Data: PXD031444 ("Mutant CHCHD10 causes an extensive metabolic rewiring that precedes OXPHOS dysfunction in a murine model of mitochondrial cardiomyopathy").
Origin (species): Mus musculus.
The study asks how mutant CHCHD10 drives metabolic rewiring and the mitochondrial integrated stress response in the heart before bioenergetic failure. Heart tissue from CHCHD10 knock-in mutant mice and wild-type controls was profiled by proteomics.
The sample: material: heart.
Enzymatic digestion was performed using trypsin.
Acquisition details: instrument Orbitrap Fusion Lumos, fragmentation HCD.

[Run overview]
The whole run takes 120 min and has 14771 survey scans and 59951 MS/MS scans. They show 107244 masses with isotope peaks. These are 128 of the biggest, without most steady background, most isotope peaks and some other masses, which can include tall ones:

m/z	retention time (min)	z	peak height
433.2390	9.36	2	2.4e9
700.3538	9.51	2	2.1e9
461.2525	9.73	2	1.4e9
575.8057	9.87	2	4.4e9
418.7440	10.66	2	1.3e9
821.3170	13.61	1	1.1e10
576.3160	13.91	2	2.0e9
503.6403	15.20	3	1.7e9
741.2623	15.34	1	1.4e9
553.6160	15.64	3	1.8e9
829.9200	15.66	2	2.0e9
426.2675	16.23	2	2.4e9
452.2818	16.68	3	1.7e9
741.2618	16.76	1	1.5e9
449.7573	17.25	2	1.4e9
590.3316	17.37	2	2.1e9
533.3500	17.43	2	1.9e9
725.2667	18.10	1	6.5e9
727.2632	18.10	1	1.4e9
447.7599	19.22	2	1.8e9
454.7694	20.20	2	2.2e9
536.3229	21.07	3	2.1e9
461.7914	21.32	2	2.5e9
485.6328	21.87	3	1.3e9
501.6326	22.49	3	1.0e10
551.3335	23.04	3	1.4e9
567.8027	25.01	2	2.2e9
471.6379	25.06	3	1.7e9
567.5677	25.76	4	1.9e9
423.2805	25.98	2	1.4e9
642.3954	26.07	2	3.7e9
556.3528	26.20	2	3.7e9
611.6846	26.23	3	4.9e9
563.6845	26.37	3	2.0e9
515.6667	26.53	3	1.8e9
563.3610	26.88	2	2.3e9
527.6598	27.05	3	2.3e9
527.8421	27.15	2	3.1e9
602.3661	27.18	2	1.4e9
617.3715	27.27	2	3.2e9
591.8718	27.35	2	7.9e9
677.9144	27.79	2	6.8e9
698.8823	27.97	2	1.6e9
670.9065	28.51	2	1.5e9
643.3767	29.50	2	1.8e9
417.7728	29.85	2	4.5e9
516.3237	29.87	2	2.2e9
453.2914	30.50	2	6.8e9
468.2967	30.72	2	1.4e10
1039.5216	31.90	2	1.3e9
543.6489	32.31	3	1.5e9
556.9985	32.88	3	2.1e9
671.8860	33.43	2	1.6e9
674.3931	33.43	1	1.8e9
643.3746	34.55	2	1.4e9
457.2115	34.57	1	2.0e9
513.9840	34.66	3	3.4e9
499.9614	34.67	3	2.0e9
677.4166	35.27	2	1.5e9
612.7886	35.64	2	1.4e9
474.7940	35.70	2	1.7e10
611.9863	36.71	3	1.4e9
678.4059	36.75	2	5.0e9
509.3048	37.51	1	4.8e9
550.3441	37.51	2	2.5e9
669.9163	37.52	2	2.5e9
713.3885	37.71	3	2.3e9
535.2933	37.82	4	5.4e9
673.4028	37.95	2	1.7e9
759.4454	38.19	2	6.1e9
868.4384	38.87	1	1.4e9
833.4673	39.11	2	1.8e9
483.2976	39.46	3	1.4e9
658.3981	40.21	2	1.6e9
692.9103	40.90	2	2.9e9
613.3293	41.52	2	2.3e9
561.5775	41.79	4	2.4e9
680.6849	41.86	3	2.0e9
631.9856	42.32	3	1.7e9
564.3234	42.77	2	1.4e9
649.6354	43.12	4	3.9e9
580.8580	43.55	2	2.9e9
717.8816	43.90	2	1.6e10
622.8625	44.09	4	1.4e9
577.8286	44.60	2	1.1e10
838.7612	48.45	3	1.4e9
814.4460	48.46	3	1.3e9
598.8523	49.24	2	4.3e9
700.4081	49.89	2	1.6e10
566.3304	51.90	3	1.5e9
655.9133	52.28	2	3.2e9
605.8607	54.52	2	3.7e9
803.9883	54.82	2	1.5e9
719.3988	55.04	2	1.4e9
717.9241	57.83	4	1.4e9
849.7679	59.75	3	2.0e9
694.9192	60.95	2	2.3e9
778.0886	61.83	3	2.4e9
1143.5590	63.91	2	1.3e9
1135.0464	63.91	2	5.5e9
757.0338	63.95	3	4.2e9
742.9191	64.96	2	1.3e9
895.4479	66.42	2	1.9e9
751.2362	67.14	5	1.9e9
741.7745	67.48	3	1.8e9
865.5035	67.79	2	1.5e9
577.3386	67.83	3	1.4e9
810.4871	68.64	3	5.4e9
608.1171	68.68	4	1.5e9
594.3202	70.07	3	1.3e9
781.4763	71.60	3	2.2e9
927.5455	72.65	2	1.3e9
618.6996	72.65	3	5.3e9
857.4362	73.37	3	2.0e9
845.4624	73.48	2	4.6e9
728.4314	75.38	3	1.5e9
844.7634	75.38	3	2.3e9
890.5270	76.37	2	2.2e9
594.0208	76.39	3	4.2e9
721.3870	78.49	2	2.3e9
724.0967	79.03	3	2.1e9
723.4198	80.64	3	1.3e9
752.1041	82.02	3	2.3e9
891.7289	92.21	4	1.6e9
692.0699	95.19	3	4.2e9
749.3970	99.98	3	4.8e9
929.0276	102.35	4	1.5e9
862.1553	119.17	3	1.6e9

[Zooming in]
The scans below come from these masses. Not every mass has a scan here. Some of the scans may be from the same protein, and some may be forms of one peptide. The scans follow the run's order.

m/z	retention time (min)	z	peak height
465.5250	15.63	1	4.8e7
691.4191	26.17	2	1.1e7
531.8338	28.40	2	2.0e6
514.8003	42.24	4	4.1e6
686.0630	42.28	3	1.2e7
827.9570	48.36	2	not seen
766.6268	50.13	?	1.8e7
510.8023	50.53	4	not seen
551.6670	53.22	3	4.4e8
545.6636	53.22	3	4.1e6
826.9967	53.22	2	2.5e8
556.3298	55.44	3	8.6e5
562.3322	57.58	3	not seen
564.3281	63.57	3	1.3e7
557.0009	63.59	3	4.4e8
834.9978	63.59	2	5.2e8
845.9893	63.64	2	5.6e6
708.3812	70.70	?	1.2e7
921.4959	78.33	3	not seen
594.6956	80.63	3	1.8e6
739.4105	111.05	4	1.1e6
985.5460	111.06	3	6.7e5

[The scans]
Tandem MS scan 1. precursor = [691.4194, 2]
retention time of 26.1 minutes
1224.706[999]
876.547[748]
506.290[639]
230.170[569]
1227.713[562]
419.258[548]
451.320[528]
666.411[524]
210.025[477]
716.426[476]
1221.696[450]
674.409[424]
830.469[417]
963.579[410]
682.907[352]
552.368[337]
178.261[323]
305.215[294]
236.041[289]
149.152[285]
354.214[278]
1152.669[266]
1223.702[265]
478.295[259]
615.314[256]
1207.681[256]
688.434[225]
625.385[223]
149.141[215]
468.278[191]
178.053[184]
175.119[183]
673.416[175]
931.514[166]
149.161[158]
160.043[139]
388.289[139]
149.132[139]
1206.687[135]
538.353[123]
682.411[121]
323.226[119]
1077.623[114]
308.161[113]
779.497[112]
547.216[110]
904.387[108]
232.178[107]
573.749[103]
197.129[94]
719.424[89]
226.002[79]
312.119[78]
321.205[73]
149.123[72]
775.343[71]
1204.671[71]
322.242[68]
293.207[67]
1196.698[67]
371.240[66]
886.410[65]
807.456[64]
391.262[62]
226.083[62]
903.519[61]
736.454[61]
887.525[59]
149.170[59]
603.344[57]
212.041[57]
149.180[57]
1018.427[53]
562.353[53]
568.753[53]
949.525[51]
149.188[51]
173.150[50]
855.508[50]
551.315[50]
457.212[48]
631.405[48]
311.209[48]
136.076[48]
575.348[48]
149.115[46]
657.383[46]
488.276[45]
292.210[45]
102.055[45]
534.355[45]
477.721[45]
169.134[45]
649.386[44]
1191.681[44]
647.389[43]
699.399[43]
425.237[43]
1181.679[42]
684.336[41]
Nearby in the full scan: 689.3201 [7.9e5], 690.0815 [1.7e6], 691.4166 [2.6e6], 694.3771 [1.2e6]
What it could be:
1. [TMTpro]-NSPINTK[TMTpro] - very high, 99%
Labelled peaks: 876.547 [y5], 506.290 [b2], 419.258 [b1], 451.320 [y1], 666.411 [y3], 716.426 [b4], 830.469 [b5], 963.579 [y6], 682.907 [prec-NH3^2+], 552.368 [y2], 305.215 [tag ion], 478.295 [a2], 688.434 [a4], 931.514 [b6], 682.411 [prec-H2O^2+], 779.497 [y4], 391.262 [a1], 903.519 [a6], 603.344 [b3], 575.348 [a3], 488.276 [b2-H2O], 534.355 [y2-H2O], 649.386 [y3-NH3], 699.399 [b4-NH3]

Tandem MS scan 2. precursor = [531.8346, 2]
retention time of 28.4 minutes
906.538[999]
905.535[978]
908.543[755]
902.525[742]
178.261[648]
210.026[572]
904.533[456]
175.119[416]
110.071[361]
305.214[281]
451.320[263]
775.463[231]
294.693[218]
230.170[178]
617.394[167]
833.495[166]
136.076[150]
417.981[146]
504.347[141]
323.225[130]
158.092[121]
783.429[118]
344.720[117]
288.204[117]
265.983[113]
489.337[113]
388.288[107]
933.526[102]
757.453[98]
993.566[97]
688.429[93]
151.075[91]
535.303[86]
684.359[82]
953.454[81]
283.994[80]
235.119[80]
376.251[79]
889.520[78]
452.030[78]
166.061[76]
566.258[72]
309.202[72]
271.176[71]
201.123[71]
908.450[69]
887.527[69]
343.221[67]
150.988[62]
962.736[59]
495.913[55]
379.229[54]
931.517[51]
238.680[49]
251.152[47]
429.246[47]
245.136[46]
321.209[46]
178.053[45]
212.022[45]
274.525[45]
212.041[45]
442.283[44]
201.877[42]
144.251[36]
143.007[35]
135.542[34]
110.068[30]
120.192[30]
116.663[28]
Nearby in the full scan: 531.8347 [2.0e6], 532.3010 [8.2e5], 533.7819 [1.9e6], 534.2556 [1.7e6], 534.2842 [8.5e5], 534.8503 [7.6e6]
What it could be:
1. [TMTpro]-AIQASIR - low, 40%
2. [TMTpro]-ALQASLR - low, 40%
These differ only by I and L, which have the same mass.
Labelled peaks under the best match: 175.119 [y1], 305.214 [tag ion], 775.463 [b5], 617.394 [b3], 158.092 [y1-NH3], 288.204 [y2], 489.337 [b2], 757.453 [b5-H2O], 688.429 [b4], 376.251 [b1], 271.176 [y2-NH3], 429.246 [y4-NH3]

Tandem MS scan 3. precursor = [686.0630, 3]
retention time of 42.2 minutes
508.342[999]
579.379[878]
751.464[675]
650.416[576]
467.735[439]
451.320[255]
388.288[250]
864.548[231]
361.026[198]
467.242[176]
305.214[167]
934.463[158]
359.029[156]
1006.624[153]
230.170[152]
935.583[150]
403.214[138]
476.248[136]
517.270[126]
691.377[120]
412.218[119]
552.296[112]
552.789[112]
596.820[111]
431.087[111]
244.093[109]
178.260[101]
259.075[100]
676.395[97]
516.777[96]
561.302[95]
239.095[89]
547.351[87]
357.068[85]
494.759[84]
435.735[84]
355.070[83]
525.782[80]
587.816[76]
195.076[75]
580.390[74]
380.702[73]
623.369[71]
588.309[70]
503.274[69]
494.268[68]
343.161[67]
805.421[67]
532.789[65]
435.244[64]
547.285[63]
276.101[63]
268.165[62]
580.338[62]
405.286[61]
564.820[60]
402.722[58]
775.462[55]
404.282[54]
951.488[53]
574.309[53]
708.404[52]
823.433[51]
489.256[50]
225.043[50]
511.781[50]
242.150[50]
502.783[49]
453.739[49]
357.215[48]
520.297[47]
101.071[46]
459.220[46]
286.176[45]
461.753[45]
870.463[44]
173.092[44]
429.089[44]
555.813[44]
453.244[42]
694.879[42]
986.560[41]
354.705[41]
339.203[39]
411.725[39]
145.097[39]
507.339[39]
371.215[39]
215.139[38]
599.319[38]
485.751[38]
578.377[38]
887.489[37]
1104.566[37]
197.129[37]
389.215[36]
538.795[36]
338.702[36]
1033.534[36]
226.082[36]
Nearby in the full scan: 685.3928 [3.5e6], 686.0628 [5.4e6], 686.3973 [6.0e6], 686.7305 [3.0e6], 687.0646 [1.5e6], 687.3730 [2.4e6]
What it could be:
1. QM[Oxidation]K[TMTpro]NEVAALTAAGK[TMTpro] - very high, 99%
Labelled peaks: 508.342 [y2], 579.379 [y3], 751.464 [y5], 650.416 [y4], 467.735 [b5-NH3^2+], 451.320 [y1], 864.548 [y6], 467.242 [b5-H2O^2+], 305.214 [tag ion], 934.463 [b5-NH3], 1006.624 [y8], 935.583 [y7], 403.214 [b4-NH3^2+], 476.248 [b5^2+], 517.270 [b6-NH3^2+], 691.377 [b3-NH3], 552.296 [b7-H2O^2+], 552.789 [b7-NH3^2+], 596.820 [b8^2+], 244.093 [internal NE], 259.075 [b2-NH3], 676.395 [internal K[TMTpro]NE], 516.777 [b6-H2O^2+], 561.302 [b7^2+], 547.351 [internal K[TMTpro]N], 525.782 [b6^2+], 587.816 [b8-H2O^2+], 588.309 [b8-NH3^2+], 343.161 [internal NEV], 805.421 [b4-NH3], 276.101 [b2], 268.165 [internal ALT-H2O], 402.722 [b4-H2O^2+], 775.462 [internal K[TMTpro]NEV], 951.488 [b5], 708.404 [b3], 823.433 [internal M[Oxidation]K[TMTpro]NE], 242.150 [internal VAA], 357.215 [internal AALT], 101.071 [a1], 286.176 [internal ALT], 173.092 [internal TA], 694.879 [b10-H2O^2+], 986.560 [b6-CH4SO], 354.705 [b3^2+], 411.725 [b4^2+], 145.097 [internal TA-CO], 215.139 [internal LT], 887.489 [b5-CH4SO], 1104.566 [b7-NH3], 197.129 [internal LT-H2O], 1033.534 [b6-NH3], 226.082 [internal NE-H2O]

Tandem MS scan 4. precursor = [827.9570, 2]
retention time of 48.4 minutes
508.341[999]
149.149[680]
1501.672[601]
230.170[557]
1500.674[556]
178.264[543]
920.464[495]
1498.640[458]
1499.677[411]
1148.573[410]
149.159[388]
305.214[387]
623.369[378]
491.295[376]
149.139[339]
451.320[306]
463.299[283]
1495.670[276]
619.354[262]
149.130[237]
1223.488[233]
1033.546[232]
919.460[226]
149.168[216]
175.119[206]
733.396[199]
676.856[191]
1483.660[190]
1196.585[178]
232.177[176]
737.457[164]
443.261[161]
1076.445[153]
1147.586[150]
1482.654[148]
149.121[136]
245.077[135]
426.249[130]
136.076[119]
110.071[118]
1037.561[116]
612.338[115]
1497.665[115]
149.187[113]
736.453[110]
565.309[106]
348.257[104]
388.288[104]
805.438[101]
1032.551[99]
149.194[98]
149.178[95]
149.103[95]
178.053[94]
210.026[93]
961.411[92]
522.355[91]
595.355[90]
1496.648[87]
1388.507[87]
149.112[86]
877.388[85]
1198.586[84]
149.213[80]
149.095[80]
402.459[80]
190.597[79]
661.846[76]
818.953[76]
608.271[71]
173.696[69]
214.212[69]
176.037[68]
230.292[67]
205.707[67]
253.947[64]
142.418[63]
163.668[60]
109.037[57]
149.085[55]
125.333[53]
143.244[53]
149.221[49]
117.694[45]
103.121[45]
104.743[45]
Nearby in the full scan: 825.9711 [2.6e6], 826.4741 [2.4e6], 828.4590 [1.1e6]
What it could be:
1. [TMTpro]-WQNADLN[Deamidated]GK[TMTpro] - very high, 99%
Labelled peaks: 508.341 [y2], 305.214 [tag ion], 623.369 [y3], 491.295 [b1], 451.320 [y1], 463.299 [a1], 619.354 [b2], 919.460 [b5], 733.396 [b3], 426.249 [y5^2+], 736.453 [y4], 1032.551 [b6], 818.953 [prec-H2O^2+]

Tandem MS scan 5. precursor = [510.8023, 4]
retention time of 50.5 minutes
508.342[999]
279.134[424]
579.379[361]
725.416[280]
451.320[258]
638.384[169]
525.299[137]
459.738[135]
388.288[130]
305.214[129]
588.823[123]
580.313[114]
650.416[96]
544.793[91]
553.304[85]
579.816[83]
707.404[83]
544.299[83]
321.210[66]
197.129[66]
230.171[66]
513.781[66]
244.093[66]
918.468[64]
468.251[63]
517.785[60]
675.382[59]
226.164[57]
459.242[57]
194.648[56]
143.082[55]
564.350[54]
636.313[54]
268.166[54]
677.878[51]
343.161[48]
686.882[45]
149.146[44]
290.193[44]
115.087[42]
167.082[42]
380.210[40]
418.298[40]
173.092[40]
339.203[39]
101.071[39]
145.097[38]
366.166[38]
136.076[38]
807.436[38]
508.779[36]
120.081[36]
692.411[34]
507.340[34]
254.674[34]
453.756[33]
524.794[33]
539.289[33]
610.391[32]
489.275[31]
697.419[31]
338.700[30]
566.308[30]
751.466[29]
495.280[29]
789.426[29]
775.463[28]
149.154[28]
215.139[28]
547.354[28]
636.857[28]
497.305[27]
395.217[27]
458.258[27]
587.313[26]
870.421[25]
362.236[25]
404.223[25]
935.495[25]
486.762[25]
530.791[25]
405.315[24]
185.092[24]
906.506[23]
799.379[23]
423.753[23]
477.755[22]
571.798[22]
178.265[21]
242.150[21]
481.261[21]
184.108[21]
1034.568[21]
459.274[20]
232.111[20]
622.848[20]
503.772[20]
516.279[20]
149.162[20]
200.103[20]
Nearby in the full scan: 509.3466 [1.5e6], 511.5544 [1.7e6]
Against scan 3, the neutral mass is about 15.99 Da lighter. Recurring here: scan 3's y1, y2, y3, y4 and y5. Moved by the same mass, divided by the ion's charge: that scan's b3 to 692.411, b5 to 935.495, b5^2+ to 468.251, b6^2+ to 517.785, b7^2+ to 553.304.
What it could be:
1. QMK[TMTpro]NEVAALTAAGK[TMTpro] - very high, 99%
Labelled peaks: 508.342 [y2], 579.379 [y3], 451.320 [y1], 459.738 [b5-NH3^2+], 305.214 [tag ion], 588.823 [b8^2+], 580.313 [b8-NH3^2+], 650.416 [y4], 544.793 [b7-NH3^2+], 553.304 [b7^2+], 579.816 [b8-H2O^2+], 544.299 [b7-H2O^2+], 197.129 [internal LT-H2O], 244.093 [internal NE], 918.468 [b5-NH3], 468.251 [b5^2+], 517.785 [b6^2+], 675.382 [b3-NH3], 226.164 [y1^2+], 459.242 [b5-H2O^2+], 143.082 [internal AA], 564.350 [internal MK[TMTpro]], 343.161 [internal NEV], 686.882 [b10-H2O^2+], 290.193 [y3^2+], 115.087 [internal AA-CO], 173.092 [internal TA], 101.071 [a1], 145.097 [internal TA-CO], 807.436 [internal MK[TMTpro]NE], 508.779 [b6-H2O^2+], 692.411 [b3], 254.674 [y2^2+], 751.466 [y5], 789.426 [b4-NH3], 775.463 [internal K[TMTpro]NEV], 215.139 [internal LT], 547.354 [internal K[TMTpro]N], 636.857 [b9-NH3^2+], 395.217 [b4-NH3^2+], 935.495 [b5], 242.150 [internal VAA], 1034.568 [b6], 232.111 [a2], 200.103 [internal AAG]

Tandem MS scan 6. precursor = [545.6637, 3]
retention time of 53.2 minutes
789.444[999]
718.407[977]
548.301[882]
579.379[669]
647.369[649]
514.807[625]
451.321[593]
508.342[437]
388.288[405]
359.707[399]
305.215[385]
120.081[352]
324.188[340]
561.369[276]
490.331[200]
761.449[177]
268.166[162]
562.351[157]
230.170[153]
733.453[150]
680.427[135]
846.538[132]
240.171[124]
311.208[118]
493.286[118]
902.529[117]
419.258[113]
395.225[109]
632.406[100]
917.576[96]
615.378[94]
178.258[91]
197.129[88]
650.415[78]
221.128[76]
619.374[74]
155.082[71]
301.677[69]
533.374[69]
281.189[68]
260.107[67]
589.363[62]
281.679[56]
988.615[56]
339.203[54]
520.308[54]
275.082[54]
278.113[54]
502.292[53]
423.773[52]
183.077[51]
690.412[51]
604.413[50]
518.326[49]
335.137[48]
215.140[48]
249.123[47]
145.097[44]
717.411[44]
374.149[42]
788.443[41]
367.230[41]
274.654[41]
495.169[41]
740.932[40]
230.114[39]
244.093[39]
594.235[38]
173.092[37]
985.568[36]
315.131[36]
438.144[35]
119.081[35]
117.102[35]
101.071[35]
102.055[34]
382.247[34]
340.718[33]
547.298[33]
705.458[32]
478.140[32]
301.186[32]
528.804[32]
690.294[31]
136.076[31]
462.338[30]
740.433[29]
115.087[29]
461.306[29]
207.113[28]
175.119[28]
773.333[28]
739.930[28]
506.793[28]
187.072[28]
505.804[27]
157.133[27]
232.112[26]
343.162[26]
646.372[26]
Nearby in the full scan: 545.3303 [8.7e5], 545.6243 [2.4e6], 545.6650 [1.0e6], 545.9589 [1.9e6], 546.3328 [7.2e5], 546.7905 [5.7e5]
Compared with scan 5, the neutral mass is about 405.21 Da lighter. The peaks in common include that scan's y1, y2, y3 and y4.
What it could be:
1. [TMTpro]-NEVAALT[Dehydrated]AAGK[TMTpro] - high, 90%
Labelled peaks: 789.444 [b5], 718.407 [b4], 548.301 [b2], 579.379 [y3], 647.369 [b3], 451.321 [y1], 508.342 [y2], 305.215 [tag ion], 561.369 [y3-H2O], 490.331 [y2-H2O], 761.449 [a5], 268.166 [internal ALT[Dehydrated]], 562.351 [y3-NH3], 733.453 [y5], 846.538 [y6], 902.529 [b6], 419.258 [b1], 632.406 [y4-H2O], 917.576 [y7], 197.129 [internal LT[Dehydrated]], 650.415 [y4], 619.374 [a3], 155.082 [internal T[Dehydrated]A], 281.679 [y3-NH3^2+], 988.615 [y8], 339.203 [internal AALT[Dehydrated]], 520.308 [a2], 423.773 [y6^2+], 690.412 [a4], 367.230 [y5^2+], 985.568 [b7], 102.055 [immonium E]

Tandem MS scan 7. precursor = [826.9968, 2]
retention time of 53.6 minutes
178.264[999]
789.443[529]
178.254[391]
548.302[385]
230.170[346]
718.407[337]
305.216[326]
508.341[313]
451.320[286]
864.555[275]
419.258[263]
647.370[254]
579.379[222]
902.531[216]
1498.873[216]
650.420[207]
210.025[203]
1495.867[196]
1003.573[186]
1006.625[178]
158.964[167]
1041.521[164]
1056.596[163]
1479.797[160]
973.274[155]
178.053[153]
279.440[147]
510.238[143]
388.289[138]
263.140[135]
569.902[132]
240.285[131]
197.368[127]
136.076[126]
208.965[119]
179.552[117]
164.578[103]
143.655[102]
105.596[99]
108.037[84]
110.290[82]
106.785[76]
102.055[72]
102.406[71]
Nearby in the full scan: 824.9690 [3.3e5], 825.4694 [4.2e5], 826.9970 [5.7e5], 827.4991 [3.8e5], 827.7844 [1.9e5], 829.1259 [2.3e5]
Relative to scan 6, this peptide measures about 18.01 Da heavier. The peaks in common include that scan's b3, b4, b5, b6, y1, y2, y3 and y4. Moved by the same mass: scan 6's b7 to 1003.573, y6 to 864.555, y8 to 1006.625.
What it could be:
1. [TMTpro]-NEVAALTAAGK[TMTpro] - very high, 99%
Labelled peaks: 789.443 [b5], 548.302 [b2], 718.407 [b4], 305.216 [tag ion], 508.341 [y2], 451.320 [y1], 864.555 [y6], 419.258 [b1], 647.370 [b3], 579.379 [y3], 902.531 [b6], 650.420 [y4], 1003.573 [b7], 1006.625 [y8], 1056.596 [b8-H2O], 102.055 [immonium E]

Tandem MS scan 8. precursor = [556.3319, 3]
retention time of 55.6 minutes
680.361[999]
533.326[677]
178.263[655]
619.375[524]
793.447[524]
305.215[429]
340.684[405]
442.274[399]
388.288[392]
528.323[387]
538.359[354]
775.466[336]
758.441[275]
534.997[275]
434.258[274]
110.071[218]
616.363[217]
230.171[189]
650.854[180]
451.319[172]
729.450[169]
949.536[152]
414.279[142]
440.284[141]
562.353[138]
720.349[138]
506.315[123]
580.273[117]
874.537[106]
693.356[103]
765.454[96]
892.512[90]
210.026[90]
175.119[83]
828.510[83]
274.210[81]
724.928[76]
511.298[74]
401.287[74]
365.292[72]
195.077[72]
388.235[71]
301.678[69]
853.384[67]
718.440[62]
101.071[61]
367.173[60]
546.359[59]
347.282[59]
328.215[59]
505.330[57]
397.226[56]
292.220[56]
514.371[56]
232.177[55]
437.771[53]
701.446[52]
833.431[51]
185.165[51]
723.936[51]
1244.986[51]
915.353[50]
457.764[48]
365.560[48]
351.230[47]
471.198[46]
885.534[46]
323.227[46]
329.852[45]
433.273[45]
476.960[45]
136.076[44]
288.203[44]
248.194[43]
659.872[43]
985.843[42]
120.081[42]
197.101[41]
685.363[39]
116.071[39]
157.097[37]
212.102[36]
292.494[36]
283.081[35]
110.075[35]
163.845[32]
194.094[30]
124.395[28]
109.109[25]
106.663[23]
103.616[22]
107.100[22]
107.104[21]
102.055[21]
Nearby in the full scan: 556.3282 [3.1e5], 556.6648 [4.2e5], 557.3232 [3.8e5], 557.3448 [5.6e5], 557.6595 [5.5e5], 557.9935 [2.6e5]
What it could be:
1. [TMTpro]-EVM[Oxidation]IVGVGE[Dehydrated]K[TMTpro] - high, 90%
Labelled peaks: 680.361 [b3], 533.326 [b2], 619.375 [y3], 793.447 [b4], 305.215 [tag ion], 775.466 [y5], 758.441 [y5-NH3], 534.997 [prec-CH4SO^3+], 434.258 [b1], 616.363 [b3-CH4SO], 451.319 [y1], 729.450 [b4-CH4SO], 949.536 [b6], 562.353 [y2], 874.537 [y6], 765.454 [a4], 892.512 [b5], 388.235 [y5^2+], 301.678 [y3-NH3^2+], 718.440 [y4], 505.330 [a2], 437.771 [y6^2+], 885.534 [b6-CH4SO], 102.055 [immonium E]

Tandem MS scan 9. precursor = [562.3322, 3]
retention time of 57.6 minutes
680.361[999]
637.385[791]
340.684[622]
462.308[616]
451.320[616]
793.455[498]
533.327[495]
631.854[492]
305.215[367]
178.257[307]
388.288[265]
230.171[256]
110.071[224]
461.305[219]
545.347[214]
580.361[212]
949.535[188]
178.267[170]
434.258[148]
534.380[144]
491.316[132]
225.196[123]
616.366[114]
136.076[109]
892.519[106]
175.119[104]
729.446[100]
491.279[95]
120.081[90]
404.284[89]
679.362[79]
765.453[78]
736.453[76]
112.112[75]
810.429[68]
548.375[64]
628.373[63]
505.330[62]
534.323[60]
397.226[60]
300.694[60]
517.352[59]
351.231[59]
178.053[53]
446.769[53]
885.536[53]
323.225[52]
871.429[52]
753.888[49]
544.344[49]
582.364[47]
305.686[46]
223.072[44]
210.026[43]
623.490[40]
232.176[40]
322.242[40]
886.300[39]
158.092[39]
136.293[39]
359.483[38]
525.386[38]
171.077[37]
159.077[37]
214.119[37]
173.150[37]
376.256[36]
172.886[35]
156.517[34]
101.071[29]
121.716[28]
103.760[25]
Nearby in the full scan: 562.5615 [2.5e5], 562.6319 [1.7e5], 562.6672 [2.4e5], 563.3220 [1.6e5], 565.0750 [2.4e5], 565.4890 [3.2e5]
Against scan 8, the neutral mass is about 18.00 Da heavier. Recurring here: that scan's b1, b2, b3, b5, b6 and y1. Shifted by that mass: scan 8's y2 to 580.361, y3 to 637.385, y4 to 736.453.
What it could be:
1. [TMTpro]-EVM[Oxidation]IVGVGEK[TMTpro] - very high, 99%
Labelled peaks: 680.361 [b3], 637.385 [y3], 451.320 [y1], 533.327 [b2], 305.215 [tag ion], 580.361 [y2], 949.535 [b6], 434.258 [b1], 616.366 [b3-CH4SO], 892.519 [b5], 729.446 [b4-CH4SO], 736.453 [y4], 505.330 [a2], 885.536 [b6-CH4SO], 214.119 [internal GVG]

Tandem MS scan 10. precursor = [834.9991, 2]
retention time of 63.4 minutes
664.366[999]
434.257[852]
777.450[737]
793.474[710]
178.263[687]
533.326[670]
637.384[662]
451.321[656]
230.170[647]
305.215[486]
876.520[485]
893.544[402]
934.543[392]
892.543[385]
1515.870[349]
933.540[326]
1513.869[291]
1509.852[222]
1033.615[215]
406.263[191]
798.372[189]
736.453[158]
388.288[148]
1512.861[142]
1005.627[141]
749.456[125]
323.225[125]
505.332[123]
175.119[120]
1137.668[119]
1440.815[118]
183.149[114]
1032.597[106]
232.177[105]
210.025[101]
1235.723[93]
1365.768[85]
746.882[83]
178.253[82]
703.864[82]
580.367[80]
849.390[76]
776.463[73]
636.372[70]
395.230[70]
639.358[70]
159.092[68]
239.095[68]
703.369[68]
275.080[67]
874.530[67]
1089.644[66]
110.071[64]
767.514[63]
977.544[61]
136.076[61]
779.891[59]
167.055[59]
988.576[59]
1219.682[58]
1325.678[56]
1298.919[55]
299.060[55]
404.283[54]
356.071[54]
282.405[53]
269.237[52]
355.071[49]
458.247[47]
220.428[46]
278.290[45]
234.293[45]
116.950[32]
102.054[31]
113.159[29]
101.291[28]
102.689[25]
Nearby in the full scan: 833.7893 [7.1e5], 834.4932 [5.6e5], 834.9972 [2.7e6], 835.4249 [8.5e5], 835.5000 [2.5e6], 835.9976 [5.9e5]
Against scan 9, the neutral mass is about 15.99 Da lighter. Recurring here: that scan's b1, b2, y1, y2, y3 and y4. Moved by the same mass: that scan's b3 to 664.366, b5 to 876.520, b6 to 933.540.
What it could be:
1. [TMTpro]-EVMIVGVGEK[TMTpro] - very high, 99%
Labelled peaks: 664.366 [b3], 434.257 [b1], 777.450 [b4], 793.474 [y5], 533.326 [b2], 637.384 [y3], 451.321 [y1], 305.215 [tag ion], 876.520 [b5], 893.544 [y6 13C], 892.543 [y6], 933.540 [b6], 406.263 [a1], 736.453 [y4], 1005.627 [y7], 749.456 [a4], 505.332 [a2], 580.367 [y2], 636.372 [a3], 874.530 [y6-H2O], 102.054 [immonium E]

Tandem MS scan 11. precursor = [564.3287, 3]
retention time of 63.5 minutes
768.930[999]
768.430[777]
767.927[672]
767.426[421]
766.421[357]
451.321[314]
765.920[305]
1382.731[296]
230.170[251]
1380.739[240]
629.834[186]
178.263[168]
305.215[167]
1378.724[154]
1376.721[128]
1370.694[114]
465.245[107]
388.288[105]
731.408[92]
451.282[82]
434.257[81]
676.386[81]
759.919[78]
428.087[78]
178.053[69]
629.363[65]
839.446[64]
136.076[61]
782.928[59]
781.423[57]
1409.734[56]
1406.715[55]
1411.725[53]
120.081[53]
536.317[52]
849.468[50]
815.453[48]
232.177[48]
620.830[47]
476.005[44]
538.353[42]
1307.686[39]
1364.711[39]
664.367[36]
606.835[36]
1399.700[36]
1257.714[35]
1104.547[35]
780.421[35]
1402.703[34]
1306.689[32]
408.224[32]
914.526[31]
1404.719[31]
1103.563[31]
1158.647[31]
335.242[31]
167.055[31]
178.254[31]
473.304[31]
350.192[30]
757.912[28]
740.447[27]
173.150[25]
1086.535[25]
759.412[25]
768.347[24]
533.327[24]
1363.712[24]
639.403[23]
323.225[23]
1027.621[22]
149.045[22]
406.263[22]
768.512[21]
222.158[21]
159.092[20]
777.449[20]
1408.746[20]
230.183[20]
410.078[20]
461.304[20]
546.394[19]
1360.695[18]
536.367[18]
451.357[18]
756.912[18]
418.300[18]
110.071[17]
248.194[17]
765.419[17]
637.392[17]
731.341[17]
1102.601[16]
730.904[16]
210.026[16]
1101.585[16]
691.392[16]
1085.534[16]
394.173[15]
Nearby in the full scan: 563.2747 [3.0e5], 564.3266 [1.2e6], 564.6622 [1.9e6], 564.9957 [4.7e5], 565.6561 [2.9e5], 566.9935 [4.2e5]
What it could be:
1. [TMTpro]-EVMIVGVGEK[TMTpro] and a sodium ion in place of a proton (+21.982 Da), position not fixed by the fragments - low, 40%
Labelled peaks: 451.321 [y1], 305.215 [tag ion], 434.257 [b1], 629.363 [y9^2+], 815.453 [y5], 664.367 [b3], 1257.714 [y9], 914.526 [y6], 1158.647 [y8], 533.327 [b2], 1027.621 [y7], 406.263 [a1], 777.449 [b4]

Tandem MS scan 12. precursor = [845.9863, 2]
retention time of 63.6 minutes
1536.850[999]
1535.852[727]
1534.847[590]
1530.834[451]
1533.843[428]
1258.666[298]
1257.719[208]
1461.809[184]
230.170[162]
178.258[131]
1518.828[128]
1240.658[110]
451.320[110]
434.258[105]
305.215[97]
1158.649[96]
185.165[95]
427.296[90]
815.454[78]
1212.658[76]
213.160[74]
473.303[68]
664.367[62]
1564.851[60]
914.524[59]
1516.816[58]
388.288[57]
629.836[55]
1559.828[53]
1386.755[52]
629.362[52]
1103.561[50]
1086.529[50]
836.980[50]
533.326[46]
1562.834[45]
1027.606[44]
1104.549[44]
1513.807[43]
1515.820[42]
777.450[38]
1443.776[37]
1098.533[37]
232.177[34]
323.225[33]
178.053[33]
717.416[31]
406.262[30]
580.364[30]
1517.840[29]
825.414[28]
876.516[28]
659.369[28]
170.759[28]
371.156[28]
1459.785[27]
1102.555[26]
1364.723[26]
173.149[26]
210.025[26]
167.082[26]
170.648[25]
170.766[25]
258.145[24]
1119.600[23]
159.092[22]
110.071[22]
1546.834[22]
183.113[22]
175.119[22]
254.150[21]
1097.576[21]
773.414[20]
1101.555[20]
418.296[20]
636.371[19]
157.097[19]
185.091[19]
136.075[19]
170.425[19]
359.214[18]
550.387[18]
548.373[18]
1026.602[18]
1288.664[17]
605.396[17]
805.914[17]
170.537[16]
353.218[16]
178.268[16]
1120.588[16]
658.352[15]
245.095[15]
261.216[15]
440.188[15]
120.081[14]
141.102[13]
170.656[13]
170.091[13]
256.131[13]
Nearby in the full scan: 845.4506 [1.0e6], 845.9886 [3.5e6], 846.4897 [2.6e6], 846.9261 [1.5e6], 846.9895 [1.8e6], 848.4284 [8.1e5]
Against scan 10, the neutral mass is about 21.97 Da heavier. The peaks in common include scan 10's b1, b2, b3, b4, b5 and y1. Shifted by that mass: scan 10's y3 to 659.369, y5 to 815.454, y6 to 914.524, y7 to 1027.606.
What it could be:
1. [TMTpro]-EVMIVGVGEK[TMTpro] with a sodium ion in place of a proton (+21.982 Da); the site is not settled - high, 90%
Labelled peaks: 1257.719 [y9], 1240.658 [b9], 451.320 [y1], 434.258 [b1], 305.215 [tag ion], 1158.649 [y8], 815.454 [y5], 1212.658 [a9], 664.367 [b3], 914.524 [y6], 629.362 [y9^2+], 836.980 [prec-H2O^2+], 533.326 [b2], 1027.606 [y7], 777.450 [b4], 406.262 [a1], 876.516 [b5], 659.369 [y3], 636.371 [a3]

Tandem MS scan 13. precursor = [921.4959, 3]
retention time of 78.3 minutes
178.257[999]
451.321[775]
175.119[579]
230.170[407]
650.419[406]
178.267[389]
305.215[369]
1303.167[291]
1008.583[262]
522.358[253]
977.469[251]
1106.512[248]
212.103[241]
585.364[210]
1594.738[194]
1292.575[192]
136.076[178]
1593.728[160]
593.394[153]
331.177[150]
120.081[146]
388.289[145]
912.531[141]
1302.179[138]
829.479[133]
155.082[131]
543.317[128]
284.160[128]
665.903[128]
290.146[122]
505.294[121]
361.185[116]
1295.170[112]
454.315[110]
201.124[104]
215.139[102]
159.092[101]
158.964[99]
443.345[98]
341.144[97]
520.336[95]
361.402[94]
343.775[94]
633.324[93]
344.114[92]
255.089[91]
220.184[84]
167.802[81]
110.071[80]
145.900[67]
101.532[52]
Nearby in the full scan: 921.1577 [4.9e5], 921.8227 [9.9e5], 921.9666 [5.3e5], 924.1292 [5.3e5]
What it could be:
1. [TMTpro]-GK[TMTpro]LFDSTIADEGTWTLEDR - high, 90%
Labelled peaks: 175.119 [y1], 305.215 [tag ion], 977.469 [y8], 1106.512 [y9], 585.364 [b5^2+], 1594.738 [y14 13C], 1292.575 [y11], 1593.728 [y14], 120.081 [immonium F], 290.146 [y2], 454.315 [b3^2+], 159.092 [immonium W], 633.324 [y5]

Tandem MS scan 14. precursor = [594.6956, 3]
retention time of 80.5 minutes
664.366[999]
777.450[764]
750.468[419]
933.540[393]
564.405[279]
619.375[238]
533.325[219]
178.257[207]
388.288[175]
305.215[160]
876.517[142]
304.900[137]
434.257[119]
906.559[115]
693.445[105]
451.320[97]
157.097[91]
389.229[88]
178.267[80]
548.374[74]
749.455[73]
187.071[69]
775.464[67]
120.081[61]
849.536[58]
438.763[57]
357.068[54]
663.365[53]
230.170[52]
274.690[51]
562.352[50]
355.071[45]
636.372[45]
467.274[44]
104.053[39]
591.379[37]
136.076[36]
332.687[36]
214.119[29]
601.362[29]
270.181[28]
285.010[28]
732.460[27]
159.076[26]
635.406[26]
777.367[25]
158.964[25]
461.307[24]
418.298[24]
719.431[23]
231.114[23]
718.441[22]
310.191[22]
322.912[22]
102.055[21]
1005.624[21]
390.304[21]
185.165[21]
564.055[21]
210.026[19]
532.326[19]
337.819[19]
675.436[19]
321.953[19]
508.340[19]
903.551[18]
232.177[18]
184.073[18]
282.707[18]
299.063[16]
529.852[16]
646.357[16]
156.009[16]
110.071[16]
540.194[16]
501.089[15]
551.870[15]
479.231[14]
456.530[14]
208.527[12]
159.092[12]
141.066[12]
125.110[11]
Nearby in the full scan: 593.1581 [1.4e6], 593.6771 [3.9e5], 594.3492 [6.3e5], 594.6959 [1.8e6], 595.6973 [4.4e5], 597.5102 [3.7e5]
Against scan 10, the neutral mass is about 113.08 Da heavier. Shared peaks include that scan's b1, b2, b3, b4, b5 and b6. Moved by the same mass: scan 10's y1 to 564.405 (y2 here), y2 to 693.445 (y3 here), y3 to 750.468 (y4 here), y4 to 849.536 (y5 here), y5 to 906.559 (y6 here).
What it could be:
1. [TMTpro]-EVMIVGVGEK[TMTpro]I - very high, 99%
Labelled peaks: 664.366 [b3], 777.450 [b4], 750.468 [y4], 933.540 [b6], 564.405 [y2], 619.375 [internal GEK[TMTpro]], 533.325 [b2], 305.215 [tag ion], 876.517 [b5], 434.257 [b1], 906.559 [y6], 693.445 [y3], 157.097 [internal VG], 749.455 [a4], 187.071 [internal GE], 849.536 [y5], 562.352 [internal EK[TMTpro]], 636.372 [a3], 104.053 [immonium M], 214.119 [internal GVG], 601.362 [internal GEK[TMTpro]-H2O], 270.181 [internal IVG], 732.460 [y4-H2O], 159.076 [internal GE-CO], 718.441 [internal VGEK[TMTpro]], 102.055 [immonium E], 1005.624 [y7], 675.436 [y3-H2O], 282.707 [y2^2+], 646.357 [b3-H2O]

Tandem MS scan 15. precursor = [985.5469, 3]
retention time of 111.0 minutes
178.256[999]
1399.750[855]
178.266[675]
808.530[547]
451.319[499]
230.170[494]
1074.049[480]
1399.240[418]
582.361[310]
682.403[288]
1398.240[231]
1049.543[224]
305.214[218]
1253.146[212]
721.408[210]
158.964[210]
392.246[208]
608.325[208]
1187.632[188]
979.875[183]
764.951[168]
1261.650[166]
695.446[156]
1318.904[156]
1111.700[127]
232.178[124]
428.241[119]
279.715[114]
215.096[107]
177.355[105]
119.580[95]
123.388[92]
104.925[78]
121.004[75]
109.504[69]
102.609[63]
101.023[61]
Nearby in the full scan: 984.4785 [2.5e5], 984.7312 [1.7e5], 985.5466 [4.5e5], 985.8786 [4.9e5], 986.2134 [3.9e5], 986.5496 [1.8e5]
What it could be:
1. [TMTpro]-SSEIEQAVQSLDRNGIDLLMK[TMTpro] - high, 90%
Labelled peaks: 808.530 [y4], 451.319 [y1], 1074.049 [b17^2+], 582.361 [y2], 682.403 [y9^2+], 1049.543 [b7], 305.214 [tag ion], 721.408 [b4], 392.246 [b1], 608.325 [b3], 979.875 [prec-NH3^3+], 695.446 [y3]

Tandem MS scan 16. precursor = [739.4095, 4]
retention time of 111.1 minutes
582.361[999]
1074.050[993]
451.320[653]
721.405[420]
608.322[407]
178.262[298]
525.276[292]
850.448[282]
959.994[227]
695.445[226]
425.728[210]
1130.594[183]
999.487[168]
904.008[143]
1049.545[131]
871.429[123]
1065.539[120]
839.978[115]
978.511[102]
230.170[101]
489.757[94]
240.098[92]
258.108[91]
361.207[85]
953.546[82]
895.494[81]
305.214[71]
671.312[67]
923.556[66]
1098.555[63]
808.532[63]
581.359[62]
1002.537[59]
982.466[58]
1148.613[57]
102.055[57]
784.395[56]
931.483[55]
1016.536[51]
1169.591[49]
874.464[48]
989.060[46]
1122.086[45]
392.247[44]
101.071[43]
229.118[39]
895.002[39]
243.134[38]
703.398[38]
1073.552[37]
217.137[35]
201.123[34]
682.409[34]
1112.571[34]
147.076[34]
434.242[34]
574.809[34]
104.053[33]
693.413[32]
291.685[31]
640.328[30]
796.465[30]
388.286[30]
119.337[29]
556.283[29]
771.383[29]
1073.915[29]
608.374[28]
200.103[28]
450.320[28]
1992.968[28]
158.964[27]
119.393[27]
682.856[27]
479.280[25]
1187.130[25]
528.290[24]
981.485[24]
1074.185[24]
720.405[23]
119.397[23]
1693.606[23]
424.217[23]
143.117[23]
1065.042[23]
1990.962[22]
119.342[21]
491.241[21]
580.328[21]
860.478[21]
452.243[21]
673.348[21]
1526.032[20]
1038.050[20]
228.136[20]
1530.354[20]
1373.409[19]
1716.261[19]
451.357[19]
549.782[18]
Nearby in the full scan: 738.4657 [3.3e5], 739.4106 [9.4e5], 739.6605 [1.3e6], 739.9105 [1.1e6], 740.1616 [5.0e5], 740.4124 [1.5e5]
The same neutral mass as scan 15, in a different charge state and at about the same time. Recurring here: scan 15's b4, b7, b17^2+, y1, y2, y3, y4 and y9^2+.
What it could be:
1. [TMTpro]-SSEIEQAVQSLDRNGIDLLMK[TMTpro] - very high, 99%
Labelled peaks: 582.361 [y2], 1074.050 [b17^2+], 451.320 [y1], 721.405 [b4], 608.322 [b3], 850.448 [b5], 959.994 [b15^2+], 695.445 [y3], 1130.594 [b18^2+], 904.008 [y13^2+], 1049.545 [b7], 1065.539 [b17-NH3^2+], 839.978 [y12^2+], 978.511 [b6], 240.098 [internal EQ-H2O], 258.108 [internal EQ], 953.546 [y14^2+], 895.494 [y13-NH3^2+], 305.214 [tag ion], 923.556 [y5], 808.532 [y4], 1148.613 [b8], 102.055 [immonium E], 931.483 [b14^2+], 1016.536 [b16^2+], 874.464 [b13^2+], 989.060 [y15^2+], 1122.086 [b18-NH3^2+], 392.247 [b1], 101.071 [immonium Q], 229.118 [internal LD], 895.002 [y13-H2O^2+], 243.134 [internal EI], 703.398 [b4-H2O], 201.123 [internal SL], 682.409 [y9^2+], 104.053 [immonium M], 693.413 [a4], 291.685 [y2^2+], 796.465 [y11^2+], 200.103 [internal QA], 479.280 [b2], 1187.130 [b19^2+], 1065.042 [b17-H2O^2+], 580.328 [a3], 228.136 [internal VQ]

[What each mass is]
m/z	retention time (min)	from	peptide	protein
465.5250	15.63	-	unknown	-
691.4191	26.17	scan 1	[TMTpro]-NSPINTK[TMTpro]	Arpc5l
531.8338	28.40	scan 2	[TMTpro]-AIQASIR (only a guess)	Reps1 (or a close relative), if the peptide is right
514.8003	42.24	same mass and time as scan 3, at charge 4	QM[Oxidation]K[TMTpro]NEVAALTAAGK[TMTpro]	Atp5f1c
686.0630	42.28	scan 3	QM[Oxidation]K[TMTpro]NEVAALTAAGK[TMTpro]	Atp5f1c
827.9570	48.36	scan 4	[TMTpro]-WQNADLN[Deamidated]GK[TMTpro]	Ide
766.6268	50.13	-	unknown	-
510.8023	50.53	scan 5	QMK[TMTpro]NEVAALTAAGK[TMTpro]	Atp5f1c
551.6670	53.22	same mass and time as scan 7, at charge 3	[TMTpro]-NEVAALTAAGK[TMTpro]	Atp5f1c
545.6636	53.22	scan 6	[TMTpro]-NEVAALT[Dehydrated]AAGK[TMTpro]	Atp5f1c
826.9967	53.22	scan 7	[TMTpro]-NEVAALTAAGK[TMTpro]	Atp5f1c
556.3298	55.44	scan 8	[TMTpro]-EVM[Oxidation]IVGVGE[Dehydrated]K[TMTpro]	Atp5f1c
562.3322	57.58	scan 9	[TMTpro]-EVM[Oxidation]IVGVGEK[TMTpro]	Atp5f1c
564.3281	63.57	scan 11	[TMTpro]-EVMIVGVGEK[TMTpro], carrying a sodium ion in place of a proton (+21.982 Da) at an undetermined site (only a guess)	Atp5f1c, if the peptide is right
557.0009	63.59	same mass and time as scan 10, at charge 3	[TMTpro]-EVMIVGVGEK[TMTpro]	Atp5f1c
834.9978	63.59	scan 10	[TMTpro]-EVMIVGVGEK[TMTpro]	Atp5f1c
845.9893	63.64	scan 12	[TMTpro]-EVMIVGVGEK[TMTpro] plus a sodium ion in place of a proton (+21.982 Da), site not determined	Atp5f1c
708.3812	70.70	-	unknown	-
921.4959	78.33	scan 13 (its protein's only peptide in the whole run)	[TMTpro]-GK[TMTpro]LFDSTIADEGTWTLEDR	Nudcd2 (rests on one peptide)
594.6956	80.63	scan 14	[TMTpro]-EVMIVGVGEK[TMTpro]I	Atp5f1c
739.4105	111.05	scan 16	[TMTpro]-SSEIEQAVQSLDRNGIDLLMK[TMTpro]	Arpc5l
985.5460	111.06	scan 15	[TMTpro]-SSEIEQAVQSLDRNGIDLLMK[TMTpro]	Arpc5l

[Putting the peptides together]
- Scans 1, 15 and 16: 2 peptides of Actin-related protein 2/3 complex subunit 5-like protein (Arpc5l, Q9D898). These scans cover residues 63-69 and 90-110 of its 153 residues.
- Scans 3, 5, 6, 7, 8, 9, 10, 12 and 14: 4 peptides of ATP synthase F(1) complex subunit gamma, mitochondrial (Atp5f1c, Q91VR2). These scans cover residues 113-137 of its 298 residues. Scan 11 may belong here too.